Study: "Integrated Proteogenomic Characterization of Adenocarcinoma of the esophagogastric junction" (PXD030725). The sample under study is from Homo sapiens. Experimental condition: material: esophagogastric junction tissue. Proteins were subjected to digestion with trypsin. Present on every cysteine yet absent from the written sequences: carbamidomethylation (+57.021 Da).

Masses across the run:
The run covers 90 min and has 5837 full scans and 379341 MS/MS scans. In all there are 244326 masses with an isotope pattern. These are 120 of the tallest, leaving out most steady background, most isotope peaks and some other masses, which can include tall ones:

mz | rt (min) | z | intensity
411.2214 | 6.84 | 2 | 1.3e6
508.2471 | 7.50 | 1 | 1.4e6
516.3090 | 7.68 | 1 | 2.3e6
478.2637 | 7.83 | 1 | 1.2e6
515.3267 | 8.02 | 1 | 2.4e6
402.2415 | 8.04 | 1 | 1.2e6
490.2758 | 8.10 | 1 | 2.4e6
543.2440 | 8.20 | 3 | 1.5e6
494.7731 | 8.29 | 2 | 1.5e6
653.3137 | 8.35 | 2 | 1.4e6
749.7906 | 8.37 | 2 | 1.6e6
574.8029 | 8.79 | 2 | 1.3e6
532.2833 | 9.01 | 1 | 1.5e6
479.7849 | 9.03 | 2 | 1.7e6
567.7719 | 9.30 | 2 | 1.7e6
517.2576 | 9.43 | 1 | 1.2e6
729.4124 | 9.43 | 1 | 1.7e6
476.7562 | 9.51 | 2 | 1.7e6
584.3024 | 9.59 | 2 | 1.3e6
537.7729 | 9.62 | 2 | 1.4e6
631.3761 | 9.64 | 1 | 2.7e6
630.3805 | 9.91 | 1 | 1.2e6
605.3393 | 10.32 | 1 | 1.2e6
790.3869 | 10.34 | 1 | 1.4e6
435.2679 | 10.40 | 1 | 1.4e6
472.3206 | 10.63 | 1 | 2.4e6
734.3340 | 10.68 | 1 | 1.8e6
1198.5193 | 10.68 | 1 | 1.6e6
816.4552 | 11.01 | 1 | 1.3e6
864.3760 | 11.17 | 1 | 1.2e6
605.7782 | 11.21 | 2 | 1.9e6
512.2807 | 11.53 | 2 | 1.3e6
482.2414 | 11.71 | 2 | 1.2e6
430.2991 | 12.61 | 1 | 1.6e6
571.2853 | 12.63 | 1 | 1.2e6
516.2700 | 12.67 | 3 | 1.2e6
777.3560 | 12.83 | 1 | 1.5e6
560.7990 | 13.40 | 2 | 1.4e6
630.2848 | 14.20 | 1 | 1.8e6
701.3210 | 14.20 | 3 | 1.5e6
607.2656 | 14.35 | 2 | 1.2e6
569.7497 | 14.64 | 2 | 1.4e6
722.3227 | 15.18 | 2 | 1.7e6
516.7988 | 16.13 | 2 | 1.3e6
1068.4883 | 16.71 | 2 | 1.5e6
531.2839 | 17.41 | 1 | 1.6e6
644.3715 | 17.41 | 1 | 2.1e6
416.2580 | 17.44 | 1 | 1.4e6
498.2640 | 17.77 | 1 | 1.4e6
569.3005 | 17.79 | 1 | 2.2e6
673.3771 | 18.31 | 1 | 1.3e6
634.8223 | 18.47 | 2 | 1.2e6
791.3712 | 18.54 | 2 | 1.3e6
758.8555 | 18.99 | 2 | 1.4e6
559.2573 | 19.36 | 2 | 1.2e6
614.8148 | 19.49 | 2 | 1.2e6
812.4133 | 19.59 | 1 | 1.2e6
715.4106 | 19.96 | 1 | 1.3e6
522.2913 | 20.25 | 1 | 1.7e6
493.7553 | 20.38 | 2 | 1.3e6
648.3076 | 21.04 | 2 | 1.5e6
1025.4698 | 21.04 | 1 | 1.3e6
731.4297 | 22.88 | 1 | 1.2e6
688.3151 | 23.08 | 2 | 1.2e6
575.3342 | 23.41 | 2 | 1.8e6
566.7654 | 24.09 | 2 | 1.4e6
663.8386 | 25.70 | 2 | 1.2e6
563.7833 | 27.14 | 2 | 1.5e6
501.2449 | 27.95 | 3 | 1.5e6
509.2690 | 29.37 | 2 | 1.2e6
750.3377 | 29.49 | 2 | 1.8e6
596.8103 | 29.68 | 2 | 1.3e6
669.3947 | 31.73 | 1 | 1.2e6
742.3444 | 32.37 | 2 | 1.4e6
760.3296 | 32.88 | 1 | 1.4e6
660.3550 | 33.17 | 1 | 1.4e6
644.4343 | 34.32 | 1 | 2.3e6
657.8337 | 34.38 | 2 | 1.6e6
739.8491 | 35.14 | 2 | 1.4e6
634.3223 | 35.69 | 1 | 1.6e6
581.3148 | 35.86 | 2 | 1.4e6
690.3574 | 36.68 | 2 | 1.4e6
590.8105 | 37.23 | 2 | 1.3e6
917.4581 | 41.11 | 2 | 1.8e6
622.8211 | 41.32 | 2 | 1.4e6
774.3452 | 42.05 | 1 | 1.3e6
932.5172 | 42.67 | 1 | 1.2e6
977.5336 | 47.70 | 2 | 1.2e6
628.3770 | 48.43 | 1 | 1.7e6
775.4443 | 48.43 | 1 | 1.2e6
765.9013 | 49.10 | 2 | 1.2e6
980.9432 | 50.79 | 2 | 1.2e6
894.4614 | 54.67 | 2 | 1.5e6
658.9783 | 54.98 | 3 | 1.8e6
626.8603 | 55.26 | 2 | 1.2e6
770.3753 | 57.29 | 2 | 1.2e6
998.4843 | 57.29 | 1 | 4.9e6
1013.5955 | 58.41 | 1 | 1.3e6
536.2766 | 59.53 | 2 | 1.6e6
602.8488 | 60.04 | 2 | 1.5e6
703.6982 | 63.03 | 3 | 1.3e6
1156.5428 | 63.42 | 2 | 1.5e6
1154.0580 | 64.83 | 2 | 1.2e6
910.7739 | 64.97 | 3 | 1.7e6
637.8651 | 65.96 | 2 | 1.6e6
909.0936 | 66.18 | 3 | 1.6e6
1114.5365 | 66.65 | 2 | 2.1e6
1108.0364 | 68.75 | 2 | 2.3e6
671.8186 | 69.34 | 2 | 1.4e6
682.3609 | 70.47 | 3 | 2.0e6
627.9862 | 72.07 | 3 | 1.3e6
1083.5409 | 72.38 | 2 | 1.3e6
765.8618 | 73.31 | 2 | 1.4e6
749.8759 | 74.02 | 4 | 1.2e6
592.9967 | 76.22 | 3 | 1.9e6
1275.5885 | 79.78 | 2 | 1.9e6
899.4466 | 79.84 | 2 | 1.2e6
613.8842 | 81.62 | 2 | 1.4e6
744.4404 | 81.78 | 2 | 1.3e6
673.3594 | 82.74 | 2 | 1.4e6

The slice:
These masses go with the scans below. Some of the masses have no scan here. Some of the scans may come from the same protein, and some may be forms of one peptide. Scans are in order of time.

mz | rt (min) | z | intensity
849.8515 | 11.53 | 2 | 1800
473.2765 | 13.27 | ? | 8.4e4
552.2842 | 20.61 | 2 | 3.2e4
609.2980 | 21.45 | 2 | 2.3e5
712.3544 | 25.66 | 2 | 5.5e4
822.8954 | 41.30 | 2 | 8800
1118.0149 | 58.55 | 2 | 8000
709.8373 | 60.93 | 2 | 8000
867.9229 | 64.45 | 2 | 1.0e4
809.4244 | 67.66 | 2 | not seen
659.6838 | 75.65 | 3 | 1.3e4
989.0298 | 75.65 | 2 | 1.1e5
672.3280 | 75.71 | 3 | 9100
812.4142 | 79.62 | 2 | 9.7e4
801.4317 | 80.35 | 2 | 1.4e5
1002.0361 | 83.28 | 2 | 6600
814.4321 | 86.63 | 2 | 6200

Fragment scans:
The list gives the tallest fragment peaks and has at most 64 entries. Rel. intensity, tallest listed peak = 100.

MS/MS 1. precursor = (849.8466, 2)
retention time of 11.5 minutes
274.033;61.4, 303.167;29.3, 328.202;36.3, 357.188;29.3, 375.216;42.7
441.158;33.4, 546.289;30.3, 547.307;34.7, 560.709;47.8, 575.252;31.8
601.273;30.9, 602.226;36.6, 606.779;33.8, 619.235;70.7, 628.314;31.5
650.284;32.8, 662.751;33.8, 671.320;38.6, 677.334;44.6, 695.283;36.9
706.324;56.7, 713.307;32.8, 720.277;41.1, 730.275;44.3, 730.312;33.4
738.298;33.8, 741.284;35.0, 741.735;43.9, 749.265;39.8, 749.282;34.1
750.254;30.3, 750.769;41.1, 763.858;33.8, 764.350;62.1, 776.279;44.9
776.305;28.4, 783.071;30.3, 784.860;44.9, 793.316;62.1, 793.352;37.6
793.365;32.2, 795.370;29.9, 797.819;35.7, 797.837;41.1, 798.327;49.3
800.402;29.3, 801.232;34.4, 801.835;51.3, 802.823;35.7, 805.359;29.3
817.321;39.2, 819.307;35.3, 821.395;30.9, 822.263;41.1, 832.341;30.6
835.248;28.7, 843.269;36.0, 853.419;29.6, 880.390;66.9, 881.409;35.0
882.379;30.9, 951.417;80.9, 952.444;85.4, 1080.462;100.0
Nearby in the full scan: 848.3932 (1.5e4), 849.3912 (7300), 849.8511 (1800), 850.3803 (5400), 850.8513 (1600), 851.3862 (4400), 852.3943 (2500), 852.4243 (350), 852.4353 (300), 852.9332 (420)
Fragment annotation: y_5 546.29, y_6 +C 706.32, y_7 +S 793.37, y_8 +S 880.39, y_9 +A 951.42, y_10 +E 1080.46, y_13^2 +TED 713.31, y_14^2 +C 793.32, b_5 619.24, b_7 +EA 819.31, y_3-17 357.19, b_6-18 730.28
ID: LCTEDEASSCATAQR
Confidence: 0.99

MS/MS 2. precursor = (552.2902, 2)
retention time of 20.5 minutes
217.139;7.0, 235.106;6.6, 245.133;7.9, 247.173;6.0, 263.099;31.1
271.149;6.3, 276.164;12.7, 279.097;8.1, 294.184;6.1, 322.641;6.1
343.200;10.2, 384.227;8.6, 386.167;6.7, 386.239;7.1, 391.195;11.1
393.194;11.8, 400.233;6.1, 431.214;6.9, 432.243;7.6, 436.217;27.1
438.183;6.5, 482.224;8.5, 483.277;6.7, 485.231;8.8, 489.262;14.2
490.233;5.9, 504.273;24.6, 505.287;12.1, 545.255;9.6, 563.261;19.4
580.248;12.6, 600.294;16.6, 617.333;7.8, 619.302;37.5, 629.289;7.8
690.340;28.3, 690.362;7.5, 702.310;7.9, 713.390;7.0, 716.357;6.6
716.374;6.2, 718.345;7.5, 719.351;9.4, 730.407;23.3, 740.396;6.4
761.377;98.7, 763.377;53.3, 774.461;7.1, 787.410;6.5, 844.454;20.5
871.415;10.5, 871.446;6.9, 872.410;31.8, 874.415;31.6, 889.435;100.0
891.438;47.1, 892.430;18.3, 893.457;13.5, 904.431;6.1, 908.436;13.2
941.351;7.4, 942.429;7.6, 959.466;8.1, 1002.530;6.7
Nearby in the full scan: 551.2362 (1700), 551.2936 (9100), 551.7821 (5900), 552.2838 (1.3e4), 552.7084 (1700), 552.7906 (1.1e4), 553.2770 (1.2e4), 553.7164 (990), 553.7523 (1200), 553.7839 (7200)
Fragment annotation: y_2 +TR 276.16, y_3 +D 391.20, y_4 +I 504.27, y_5 +D 619.30, y_6 +A 690.34, y_7 +A 761.38, y_8 +Q 889.44, y_9 +I 1002.53, b_3 +TIQ 343.20, b_6 +AAD 600.29, b_7 +I 713.39, y_8-18 871.42, y_8-17 872.41, y_8-18^2 436.22, internal-QAAD 386.17
ID: TIQAADIDTR
Confidence: 0.99

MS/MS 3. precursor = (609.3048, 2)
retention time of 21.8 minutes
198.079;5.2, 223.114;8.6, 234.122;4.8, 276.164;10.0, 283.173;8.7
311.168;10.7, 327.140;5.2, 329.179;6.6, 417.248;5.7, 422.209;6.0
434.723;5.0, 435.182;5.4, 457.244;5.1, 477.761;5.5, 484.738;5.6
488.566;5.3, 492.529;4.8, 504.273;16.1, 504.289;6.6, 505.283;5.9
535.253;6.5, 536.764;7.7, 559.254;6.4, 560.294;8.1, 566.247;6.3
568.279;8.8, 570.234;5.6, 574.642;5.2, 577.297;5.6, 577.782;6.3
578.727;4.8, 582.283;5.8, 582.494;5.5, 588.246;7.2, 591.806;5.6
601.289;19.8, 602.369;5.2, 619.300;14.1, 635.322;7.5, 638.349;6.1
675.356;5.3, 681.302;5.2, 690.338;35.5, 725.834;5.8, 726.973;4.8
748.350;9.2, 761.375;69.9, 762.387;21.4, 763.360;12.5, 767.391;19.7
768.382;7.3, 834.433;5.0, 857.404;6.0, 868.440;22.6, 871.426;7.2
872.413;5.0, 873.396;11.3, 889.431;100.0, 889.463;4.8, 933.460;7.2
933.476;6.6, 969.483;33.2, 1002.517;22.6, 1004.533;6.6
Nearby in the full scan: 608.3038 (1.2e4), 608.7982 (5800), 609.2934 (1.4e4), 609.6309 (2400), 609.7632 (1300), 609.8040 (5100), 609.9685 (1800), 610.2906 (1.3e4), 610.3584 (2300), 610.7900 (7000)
Relative to scan 2, the neutral mass is about 114.03 Da heavier. The peaks in common include scan 2's y_2, y_4, y_5, y_6, y_7, y_8 and y_9.
Fragment annotation: y_2 +TR 276.16, y_4 +ID 504.27, y_5 +D 619.30, y_6 +A 690.34, y_7 +A 761.38, y_8 +Q 889.43, y_9 +I 1002.52, b_3 +NTI 329.18, y_5-18 601.29, y_8-18 871.43, y_8-17 872.41, b_3-18 311.17, b_6-17 582.28
ID: NTIQAADIDTR
Confidence: 0.99

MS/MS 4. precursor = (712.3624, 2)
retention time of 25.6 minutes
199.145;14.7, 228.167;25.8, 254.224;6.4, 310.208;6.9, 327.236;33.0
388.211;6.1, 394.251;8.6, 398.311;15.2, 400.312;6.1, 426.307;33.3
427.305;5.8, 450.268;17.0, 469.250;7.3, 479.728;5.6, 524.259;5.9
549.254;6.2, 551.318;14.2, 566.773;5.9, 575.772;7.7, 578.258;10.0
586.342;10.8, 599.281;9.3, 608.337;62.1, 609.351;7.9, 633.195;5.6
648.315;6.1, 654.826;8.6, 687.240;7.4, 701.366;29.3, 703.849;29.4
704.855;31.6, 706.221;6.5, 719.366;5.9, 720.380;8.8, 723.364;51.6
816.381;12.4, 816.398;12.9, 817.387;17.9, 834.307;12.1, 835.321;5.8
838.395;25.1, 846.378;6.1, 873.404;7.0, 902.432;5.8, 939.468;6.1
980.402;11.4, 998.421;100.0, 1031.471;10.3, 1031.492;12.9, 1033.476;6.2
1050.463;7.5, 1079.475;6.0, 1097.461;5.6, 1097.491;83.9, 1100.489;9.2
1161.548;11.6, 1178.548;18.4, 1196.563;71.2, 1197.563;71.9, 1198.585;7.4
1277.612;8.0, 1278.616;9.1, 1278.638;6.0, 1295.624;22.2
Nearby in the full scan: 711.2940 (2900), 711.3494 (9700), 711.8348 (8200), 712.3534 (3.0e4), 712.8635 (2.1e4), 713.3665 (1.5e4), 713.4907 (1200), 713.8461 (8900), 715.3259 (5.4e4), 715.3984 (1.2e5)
Fragment annotation: y_4 450.27, y_5 +T 551.32, y_6 +G 608.34, y_7 +N(deam) 723.36, y_8 +D 838.40, y_9 +C 998.42, y_10 +V 1097.49, y_10^2 549.25, y_11 +V 1196.56, y_12 +V 1295.62, y_12^2 648.32, b_2 +KV 228.17, b_3 +V 327.24, b_4 +V 426.31, b_5 +C 586.34, b_6 +D 701.37, b_7 +N(deam) 816.40, b_8 +G 873.40, b_10 +TG 1031.49, b_11 +F 1178.55, b_12 +V 1277.61, y_9-18 980.40, y_10-18 1079.48, y_12-17 1278.62, b_3-17 310.21, a_4 398.31, parent-17^2 703.85, internal-VV 199.15, y_11 iso1 1197.56
ID: KVVVCDN(deam)GTGFVK
Confidence: 0.99

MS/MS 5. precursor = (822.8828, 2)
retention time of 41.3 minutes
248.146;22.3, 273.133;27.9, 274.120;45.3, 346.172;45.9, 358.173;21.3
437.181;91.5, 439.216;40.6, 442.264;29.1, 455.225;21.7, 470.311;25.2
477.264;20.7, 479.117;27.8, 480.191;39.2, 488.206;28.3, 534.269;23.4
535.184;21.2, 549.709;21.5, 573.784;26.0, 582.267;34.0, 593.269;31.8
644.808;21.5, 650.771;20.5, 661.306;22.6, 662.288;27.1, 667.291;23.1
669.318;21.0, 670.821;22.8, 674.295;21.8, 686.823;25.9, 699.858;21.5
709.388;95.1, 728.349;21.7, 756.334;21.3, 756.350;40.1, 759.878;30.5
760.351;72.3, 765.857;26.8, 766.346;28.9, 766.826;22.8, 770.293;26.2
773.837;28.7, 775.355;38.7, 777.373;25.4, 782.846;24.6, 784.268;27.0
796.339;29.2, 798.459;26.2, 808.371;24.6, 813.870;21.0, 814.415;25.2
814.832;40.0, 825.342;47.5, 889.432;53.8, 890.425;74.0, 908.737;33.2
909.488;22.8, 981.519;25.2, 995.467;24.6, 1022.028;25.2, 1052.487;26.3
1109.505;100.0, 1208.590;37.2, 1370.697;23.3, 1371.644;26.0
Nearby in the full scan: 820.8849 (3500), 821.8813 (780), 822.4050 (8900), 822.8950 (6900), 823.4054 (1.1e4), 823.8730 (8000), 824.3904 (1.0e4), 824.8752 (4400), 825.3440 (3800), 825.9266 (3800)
Fragment annotation: y_5 661.31, y_7 +N(deam)I 889.43, y_8 +Y 1052.49, y_9 +G 1109.51, y_10 +V 1208.59, y_11 +Y 1371.64, y_12^2 +C 766.35, b_2 +LC 274.12, b_3 +Y 437.18, b_5 +VG 593.27, b_6 +Y 756.33, parent-18^2 813.87, internal-CYVG 480.19
ID: LCYVGYN(deam)IEQEQK
Confidence: 0.45
Alternatives: LCYVGYNIEQEQ(deam)K [0.30]; LCYVGYNIEQ(deam)EQK [0.20]
Same sequence; the site is what is uncertain.

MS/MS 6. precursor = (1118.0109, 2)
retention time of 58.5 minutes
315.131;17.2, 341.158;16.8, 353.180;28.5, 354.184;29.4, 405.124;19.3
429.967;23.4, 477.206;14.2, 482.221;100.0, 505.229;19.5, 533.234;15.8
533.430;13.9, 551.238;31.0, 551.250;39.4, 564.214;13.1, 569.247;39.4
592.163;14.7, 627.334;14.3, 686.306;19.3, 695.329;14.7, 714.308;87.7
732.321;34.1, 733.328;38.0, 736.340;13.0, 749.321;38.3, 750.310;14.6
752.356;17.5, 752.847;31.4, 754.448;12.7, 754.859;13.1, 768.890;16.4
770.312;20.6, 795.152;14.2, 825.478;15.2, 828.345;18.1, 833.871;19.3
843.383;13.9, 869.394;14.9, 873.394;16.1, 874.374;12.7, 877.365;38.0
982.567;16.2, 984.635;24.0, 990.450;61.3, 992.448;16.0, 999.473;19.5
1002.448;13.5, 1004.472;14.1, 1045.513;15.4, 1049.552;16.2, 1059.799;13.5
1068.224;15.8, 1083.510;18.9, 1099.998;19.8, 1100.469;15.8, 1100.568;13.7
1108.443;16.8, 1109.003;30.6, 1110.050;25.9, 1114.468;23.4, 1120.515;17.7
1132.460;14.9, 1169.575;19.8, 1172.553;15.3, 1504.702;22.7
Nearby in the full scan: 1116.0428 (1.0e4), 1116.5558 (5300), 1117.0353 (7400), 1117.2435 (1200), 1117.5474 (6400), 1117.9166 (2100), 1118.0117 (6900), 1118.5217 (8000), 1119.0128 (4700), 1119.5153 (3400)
Fragment annotation: y_4 505.23, y_7 +EDQ 877.37, y_8 +L 990.45, y_13^2 752.36, y_14^2 +Y 833.87, b_3 +(pyro)-QQI 353.18, b_4 +E 482.22, b_5 +S 569.25, b_6 +Y 732.32, b_10 1132.46, y_10-18 1172.55, b_5-18 551.25, b_6-18 714.31, b_10-18 1114.47, parent-18^2 1109.00, internal-PTDSIL 627.33
ID: (pyro)-QQIESYPTDSILEDQSDQR
Confidence: 0.90

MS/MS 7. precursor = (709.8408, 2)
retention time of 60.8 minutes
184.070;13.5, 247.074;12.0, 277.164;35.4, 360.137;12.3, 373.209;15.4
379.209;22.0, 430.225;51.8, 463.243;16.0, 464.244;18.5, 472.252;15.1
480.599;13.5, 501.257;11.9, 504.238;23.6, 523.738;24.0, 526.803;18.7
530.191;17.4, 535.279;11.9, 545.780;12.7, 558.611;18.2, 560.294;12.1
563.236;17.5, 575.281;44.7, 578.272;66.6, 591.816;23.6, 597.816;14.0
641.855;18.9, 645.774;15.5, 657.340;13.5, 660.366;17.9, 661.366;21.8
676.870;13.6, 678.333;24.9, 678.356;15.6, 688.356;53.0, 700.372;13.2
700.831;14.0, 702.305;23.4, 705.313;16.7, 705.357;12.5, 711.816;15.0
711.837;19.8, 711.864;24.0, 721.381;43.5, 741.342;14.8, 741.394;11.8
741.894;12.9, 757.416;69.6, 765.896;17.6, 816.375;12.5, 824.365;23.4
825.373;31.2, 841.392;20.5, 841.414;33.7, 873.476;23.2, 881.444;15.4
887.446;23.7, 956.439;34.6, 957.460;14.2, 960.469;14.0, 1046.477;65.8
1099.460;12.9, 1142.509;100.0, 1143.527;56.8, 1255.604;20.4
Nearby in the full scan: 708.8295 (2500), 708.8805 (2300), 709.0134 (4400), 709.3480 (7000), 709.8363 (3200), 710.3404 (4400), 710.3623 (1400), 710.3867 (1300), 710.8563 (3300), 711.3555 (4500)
Fragment annotation: y_3 +PEK 373.21, y_4 +G 430.23, y_6 +TF 678.36, y_7 +Y 841.41, y_8 +D 956.44, y_9 +W 1142.51, y_10 +L 1255.60, b_2 +(+26)-HL 277.16, b_3 +W 463.24, b_4 +D 578.27, b_5 +Y 741.34, b_8 +TFG 1046.48, b_8^2 523.74, b_9 +P 1143.53, b_6-18 824.37, parent-18^2 700.83
ID: (+26)-HLWDYTFGPEK
Confidence: 0.80

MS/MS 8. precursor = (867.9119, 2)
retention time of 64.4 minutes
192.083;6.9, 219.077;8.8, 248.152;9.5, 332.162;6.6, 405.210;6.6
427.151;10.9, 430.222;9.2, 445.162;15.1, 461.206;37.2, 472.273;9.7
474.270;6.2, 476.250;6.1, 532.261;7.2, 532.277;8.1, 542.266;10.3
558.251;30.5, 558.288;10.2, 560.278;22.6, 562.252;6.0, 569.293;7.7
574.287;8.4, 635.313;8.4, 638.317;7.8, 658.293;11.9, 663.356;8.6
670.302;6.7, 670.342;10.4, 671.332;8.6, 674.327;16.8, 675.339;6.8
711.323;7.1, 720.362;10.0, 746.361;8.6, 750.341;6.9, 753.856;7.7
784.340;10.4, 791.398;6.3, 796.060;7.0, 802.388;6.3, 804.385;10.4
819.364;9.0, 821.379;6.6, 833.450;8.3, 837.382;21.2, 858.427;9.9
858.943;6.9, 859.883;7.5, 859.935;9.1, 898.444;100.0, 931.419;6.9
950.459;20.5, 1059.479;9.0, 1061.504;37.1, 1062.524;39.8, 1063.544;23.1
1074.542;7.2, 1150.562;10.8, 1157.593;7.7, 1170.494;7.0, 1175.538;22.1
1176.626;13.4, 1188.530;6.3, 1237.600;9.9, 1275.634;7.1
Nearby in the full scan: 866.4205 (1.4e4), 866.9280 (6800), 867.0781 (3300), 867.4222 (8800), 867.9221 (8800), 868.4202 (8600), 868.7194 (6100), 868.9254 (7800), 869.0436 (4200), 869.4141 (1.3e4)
Fragment annotation: y_6 670.34, y_8 +PM 898.44, y_9 +Y 1061.50, y_10 +N 1175.54, b_2 +SM 219.08, b_3 +L 332.16, b_4 +E 461.21, b_5 +V 560.28, b_6 +N 674.33, b_7 +Y 837.38, b_5-18 542.27, b_7-18 819.36, a_5 532.28
ID: SMLEVNYPMEN(-nh3)GIVR
Confidence: 0.65

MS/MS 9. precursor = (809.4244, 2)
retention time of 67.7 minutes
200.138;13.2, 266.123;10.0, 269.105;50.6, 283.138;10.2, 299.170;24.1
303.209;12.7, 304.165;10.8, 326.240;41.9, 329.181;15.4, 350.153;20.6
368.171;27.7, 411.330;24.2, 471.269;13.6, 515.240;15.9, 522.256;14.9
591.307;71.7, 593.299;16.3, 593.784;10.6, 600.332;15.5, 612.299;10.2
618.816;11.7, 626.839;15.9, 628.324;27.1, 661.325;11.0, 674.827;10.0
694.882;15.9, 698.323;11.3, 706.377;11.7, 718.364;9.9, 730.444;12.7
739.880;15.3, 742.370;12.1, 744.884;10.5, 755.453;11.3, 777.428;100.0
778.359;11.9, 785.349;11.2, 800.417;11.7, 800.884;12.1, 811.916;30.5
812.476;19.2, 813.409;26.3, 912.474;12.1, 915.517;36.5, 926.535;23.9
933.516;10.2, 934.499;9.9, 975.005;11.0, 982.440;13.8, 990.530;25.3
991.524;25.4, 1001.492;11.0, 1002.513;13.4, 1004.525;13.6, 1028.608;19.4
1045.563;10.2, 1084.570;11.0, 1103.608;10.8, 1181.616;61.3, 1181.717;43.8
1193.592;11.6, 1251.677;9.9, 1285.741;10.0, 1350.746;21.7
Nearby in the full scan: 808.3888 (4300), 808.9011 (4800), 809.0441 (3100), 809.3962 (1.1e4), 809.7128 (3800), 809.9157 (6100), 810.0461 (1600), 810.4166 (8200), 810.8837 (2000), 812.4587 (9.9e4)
Fragment annotation: y_4 522.26, y_5 +A 593.30, y_6 +L 706.38, y_9 +GAV 933.52, y_10 +G 990.53, y_11 +L 1103.61, b_2 +HM 269.11, b_3 +V 368.17, b_4 +F 515.24, b_5 +L 628.32, b_7 +GG 742.37, b_8 +A 813.41, b_9 +V 912.47, y_13-64 1285.74, b_12-18 1193.59, a_5 600.33, parent-64^2 777.43, parent-18^2 800.42, internal-LGGA 299.17
ID: HMVFLGGAVLADIM(ox)K
Confidence: 0.99

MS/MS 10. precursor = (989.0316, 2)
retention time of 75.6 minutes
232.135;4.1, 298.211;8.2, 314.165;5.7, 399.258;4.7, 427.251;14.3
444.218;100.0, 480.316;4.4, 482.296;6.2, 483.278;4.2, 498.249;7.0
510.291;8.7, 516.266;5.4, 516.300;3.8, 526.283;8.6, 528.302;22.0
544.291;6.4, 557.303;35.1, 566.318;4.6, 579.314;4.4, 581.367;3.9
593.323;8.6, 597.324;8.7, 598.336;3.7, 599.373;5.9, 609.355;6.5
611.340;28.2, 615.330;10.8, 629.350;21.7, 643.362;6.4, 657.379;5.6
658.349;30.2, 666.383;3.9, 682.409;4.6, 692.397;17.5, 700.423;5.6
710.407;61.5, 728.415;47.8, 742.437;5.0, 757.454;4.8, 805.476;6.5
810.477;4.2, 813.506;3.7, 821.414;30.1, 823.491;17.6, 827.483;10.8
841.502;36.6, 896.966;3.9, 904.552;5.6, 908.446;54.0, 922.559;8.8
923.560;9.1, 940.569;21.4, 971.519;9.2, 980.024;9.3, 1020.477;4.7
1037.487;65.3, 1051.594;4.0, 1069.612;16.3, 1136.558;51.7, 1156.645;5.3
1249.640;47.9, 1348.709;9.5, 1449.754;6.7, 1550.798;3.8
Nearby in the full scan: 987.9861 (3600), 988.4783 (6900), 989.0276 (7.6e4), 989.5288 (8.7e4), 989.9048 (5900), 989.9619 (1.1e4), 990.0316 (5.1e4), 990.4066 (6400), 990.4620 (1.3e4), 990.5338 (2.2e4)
Fragment annotation: y_4 444.22, y_5 +L 557.30, y_6 +T 658.35, y_7 +Y 821.41, y_8 +S 908.45, y_9 +E 1037.49, y_10 +V 1136.56, y_11 +L 1249.64, y_12 +V 1348.71, y_13 +T 1449.75, y_14 +T 1550.80, y_16^2 +LE 896.97, b_3 +LAL 298.21, b_4 +E 427.25, b_5 +T 528.30, b_6 +T 629.35, b_7 +V 728.42, b_8 +L 841.50, b_9 +V 940.57, b_10 +E 1069.61, b_11 +S 1156.65, b_5-18 510.29, b_6-18 611.34, b_7-18 710.41, b_8-18 823.49, b_9-18 922.56, b_10-18 1051.59, a_4 399.26, a_7 700.42, a_8 813.51, parent-18^2 980.02, b_9-18 iso1 923.56
ID: LALETTVLVESYTLPDGR
Confidence: 0.99

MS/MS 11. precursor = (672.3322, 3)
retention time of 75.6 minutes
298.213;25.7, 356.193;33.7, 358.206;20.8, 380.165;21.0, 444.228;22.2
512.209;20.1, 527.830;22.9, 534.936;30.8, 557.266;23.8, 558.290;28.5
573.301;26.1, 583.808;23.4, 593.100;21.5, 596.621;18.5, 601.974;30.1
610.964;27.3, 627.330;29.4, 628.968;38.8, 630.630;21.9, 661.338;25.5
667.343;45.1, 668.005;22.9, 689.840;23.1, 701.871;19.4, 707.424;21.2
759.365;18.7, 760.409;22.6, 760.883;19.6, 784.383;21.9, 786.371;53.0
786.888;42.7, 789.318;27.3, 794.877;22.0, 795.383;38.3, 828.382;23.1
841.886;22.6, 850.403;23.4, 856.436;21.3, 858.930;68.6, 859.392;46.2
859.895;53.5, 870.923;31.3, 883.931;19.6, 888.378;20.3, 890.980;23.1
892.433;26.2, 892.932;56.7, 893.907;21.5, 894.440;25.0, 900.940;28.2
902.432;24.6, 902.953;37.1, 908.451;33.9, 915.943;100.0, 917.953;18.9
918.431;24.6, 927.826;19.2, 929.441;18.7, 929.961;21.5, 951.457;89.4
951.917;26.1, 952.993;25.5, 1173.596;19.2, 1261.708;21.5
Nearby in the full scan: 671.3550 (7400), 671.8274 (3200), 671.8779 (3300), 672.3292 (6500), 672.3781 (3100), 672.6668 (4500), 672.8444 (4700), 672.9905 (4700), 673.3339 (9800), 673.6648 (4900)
Fragment annotation: no assignments
ID: no reliable match

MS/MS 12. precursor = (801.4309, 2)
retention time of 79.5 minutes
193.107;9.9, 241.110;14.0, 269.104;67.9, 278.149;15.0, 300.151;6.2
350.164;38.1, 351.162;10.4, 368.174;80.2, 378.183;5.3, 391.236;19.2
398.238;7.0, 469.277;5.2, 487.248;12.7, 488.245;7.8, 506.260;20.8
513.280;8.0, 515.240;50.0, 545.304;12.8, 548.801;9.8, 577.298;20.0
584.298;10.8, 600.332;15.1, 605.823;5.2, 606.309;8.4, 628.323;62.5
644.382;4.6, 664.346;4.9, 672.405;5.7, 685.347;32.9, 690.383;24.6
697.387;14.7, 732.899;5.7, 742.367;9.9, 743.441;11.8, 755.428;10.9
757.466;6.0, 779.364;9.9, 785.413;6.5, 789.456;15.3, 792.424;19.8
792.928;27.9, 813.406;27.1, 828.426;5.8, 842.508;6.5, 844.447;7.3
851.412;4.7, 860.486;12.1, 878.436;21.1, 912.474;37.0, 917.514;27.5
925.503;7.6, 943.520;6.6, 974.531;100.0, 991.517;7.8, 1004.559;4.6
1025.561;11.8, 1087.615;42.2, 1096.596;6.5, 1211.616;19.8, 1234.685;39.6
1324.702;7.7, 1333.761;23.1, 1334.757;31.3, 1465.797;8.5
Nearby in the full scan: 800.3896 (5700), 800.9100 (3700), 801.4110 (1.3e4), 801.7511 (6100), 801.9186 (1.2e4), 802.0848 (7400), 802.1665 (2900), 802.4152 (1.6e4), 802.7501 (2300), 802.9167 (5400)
Compared with scan 9, the neutral mass is about 15.99 Da lighter. Recurring here: that scan's b_2, b_3, b_4, b_5, b_7, b_8 and b_9. Moved by the same mass: scan 9's y_4 to 506.26, y_5 to 577.30, y_6 to 690.38, y_9 to 917.51, y_10 to 974.53.
Fragment annotation: y_2 +MK 278.15, y_3 +I 391.24, y_4 +D 506.26, y_5 +A 577.30, y_6 +L 690.38, y_7 +V 789.46, y_8 +A 860.49, y_9 +G 917.51, y_10 +G 974.53, y_11 +L 1087.62, y_12 +F 1234.69, y_13 +V 1333.76, y_14^2 +M 732.90, b_2 +HM 269.10, b_3 +V 368.17, b_4 +F 515.24, b_5 +L 628.32, b_6 +G 685.35, b_7 +G 742.37, b_8 +A 813.41, b_9 +V 912.47, b_10 +L 1025.56, b_10^2 513.28, b_11 +A 1096.60, b_11^2 548.80, b_12 +D 1211.62, b_12^2 606.31, b_13 +I 1324.70, y_4-18 488.25, b_3-18 350.16, a_2 241.11, a_4 487.25, a_5 600.33, a_8 785.41, parent-18^2 792.42, internal-MVF 378.18, parent-18^2 iso1 792.93, y_13 iso1 1334.76
ID: HMVFLGGAVLADIMK
Confidence: 0.99

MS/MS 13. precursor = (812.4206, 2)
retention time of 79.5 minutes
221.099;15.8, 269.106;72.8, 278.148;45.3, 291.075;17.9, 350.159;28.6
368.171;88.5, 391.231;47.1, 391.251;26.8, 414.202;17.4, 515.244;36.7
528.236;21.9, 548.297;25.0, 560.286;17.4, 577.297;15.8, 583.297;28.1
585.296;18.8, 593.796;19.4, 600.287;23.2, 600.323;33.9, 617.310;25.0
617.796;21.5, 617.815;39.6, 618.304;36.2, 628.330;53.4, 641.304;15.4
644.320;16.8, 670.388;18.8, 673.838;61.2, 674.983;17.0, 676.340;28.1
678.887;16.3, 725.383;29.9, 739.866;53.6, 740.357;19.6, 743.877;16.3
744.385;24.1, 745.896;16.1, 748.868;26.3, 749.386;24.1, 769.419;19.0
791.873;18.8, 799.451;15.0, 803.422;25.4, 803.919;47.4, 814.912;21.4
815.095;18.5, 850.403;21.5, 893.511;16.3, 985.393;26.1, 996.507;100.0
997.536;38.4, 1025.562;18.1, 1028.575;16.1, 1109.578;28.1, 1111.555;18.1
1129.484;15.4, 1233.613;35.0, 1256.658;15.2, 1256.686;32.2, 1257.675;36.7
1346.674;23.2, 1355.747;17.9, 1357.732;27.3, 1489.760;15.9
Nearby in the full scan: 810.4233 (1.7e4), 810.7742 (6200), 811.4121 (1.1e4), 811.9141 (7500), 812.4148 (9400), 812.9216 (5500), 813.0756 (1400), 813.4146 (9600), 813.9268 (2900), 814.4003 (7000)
Against scan 12, the neutral mass is about 21.98 Da heavier. Shared peaks include scan 12's b_2, b_3, b_4, b_5, b_10, y_2 and y_3. Shifted by that mass, divided by the ion's charge: scan 12's b_12 to 1233.61, b_12^2 to 617.31, b_13 to 1346.67, y_4 to 528.24, y_10 to 996.51.
Fragment annotation: y_2 +MK 278.15, y_3 +I 391.23, y_4 +D(na) 528.24, y_10 996.51, y_11 +L 1109.58, y_12 +F 1256.66, y_13 +V 1355.75, y_14^2 +M 743.88, b_2 +HM 269.11, b_3 +V 368.17, b_4 +F 515.24, b_5 +L 628.33, b_10 1025.56, b_12 +AD(na) 1233.61, b_12^2 617.31, b_13 +I 1346.67, b_13^2 673.84, b_3-18 350.16, parent-18^2 803.42, parent-17^2 803.92, y_14^2 iso1 744.39
ID: HMVFLGGAVLADIMK with a sodium ion in place of a proton (+21.982 Da) (unlocalised)
Confidence: 0.90

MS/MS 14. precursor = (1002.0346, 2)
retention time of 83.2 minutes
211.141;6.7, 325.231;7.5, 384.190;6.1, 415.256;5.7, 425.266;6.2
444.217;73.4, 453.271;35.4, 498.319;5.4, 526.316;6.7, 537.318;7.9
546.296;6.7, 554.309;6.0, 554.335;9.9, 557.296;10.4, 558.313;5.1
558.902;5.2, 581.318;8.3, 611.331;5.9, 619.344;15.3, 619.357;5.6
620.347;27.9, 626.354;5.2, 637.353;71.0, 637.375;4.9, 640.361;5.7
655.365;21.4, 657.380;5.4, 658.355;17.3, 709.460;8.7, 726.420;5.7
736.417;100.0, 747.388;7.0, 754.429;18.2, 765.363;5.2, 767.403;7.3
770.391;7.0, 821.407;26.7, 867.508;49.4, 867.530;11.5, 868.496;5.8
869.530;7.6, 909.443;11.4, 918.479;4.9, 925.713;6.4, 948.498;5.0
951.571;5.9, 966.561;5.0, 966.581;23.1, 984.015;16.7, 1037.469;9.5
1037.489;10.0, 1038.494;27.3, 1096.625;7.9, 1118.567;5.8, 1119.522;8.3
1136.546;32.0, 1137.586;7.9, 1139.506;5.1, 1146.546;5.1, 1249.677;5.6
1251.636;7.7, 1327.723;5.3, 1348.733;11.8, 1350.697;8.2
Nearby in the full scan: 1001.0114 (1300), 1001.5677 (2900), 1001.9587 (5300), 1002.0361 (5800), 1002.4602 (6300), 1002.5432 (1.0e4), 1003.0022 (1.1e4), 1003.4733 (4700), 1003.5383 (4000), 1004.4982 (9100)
Against scan 10, the neutral mass is about 26.01 Da heavier. The peaks in common include scan 10's y_4, y_5, y_6, y_7, y_9, y_10 and y_12. Moved by the same mass: scan 10's b_5 to 554.31, b_6 to 655.37, b_7 to 754.43, b_8 to 867.51, b_9 to 966.58.
Fragment annotation: y_4 444.22, y_5 +L 557.30, y_6 +T 658.36, y_7 +Y 821.41, y_9 +ES 1037.49, y_10 +V 1136.55, y_12 +VL 1348.73, b_2 +(+26)-LA 211.14, b_4 +LE 453.27, b_5 +T 554.31, b_6 +T 655.37, b_7 +V 754.43, b_8 +L 867.51, b_9 +V 966.58, y_10-18 1118.57, y_10-17 1119.52, y_14-17^2 767.40, b_6-18 637.35, b_7-18 736.42, b_12-18 1327.72, a_5 526.32
ID: (+26)-LALETTVLVESYTLPDGR
Confidence: 0.90

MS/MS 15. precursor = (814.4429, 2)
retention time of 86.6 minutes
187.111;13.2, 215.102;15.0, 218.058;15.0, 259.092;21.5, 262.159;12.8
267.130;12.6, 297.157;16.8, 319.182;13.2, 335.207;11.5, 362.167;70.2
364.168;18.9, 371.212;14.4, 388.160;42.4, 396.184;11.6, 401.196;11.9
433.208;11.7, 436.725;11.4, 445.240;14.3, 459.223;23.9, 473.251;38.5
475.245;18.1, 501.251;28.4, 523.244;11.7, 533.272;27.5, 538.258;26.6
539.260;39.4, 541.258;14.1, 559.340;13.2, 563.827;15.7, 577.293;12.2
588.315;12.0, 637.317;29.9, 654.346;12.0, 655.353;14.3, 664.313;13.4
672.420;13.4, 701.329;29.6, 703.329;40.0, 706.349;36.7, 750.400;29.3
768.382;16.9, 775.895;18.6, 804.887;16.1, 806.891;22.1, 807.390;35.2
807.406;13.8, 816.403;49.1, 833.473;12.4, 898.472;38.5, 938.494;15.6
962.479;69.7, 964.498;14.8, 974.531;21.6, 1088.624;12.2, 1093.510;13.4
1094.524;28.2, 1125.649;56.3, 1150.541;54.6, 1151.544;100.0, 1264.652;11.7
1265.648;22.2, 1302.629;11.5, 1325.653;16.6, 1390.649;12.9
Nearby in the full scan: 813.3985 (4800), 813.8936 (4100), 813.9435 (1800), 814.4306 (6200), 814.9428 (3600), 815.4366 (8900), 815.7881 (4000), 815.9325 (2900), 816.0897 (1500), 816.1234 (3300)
Fragment annotation: no assignments
ID: unassigned

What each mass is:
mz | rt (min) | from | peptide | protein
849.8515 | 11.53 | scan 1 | LCTEDEASSCATAQR | FAAP100
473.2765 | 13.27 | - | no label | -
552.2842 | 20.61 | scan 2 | TIQAADIDTR | ACTR2
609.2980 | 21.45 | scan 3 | NTIQAADIDTR | ACTR2
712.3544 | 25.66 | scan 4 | KVVVCDN(deam)GTGFVK | ACTR2
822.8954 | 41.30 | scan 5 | LCYVGYN(deam)IEQEQK (site uncertain) | ACTR2
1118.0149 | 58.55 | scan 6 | (pyro)-QQIESYPTDSILEDQSDQR | SMARCB1
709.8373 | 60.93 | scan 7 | (+26)-HLWDYTFGPEK (uncertain) | ACTR2, if the peptide is right
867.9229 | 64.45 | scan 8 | SMLEVNYPMEN(-nh3)GIVR (uncertain) | ACTR2, if the peptide is right
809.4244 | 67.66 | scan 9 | HMVFLGGAVLADIM(ox)K | ACTR2
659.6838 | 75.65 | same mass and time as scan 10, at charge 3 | LALETTVLVESYTLPDGR | ACTR2
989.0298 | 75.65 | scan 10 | LALETTVLVESYTLPDGR | ACTR2
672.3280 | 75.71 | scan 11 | no label | -
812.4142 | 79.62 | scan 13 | HMVFLGGAVLADIMK + a sodium ion in place of a proton (+21.982 Da) (site open) | ACTR2
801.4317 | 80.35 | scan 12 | HMVFLGGAVLADIMK | ACTR2
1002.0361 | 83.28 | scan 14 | (+26)-LALETTVLVESYTLPDGR | ACTR2
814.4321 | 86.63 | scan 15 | no label | -

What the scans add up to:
- Scans 2, 3, 4, 5, 9, 10, 12, 13 and 14: 6 peptides of Actin-related protein 2 (ACTR2, P61160). These scans cover residues 7-19, 220-250, 284-294 and 352-366 of its 394 residues. Scans 7 and 8 may belong here too.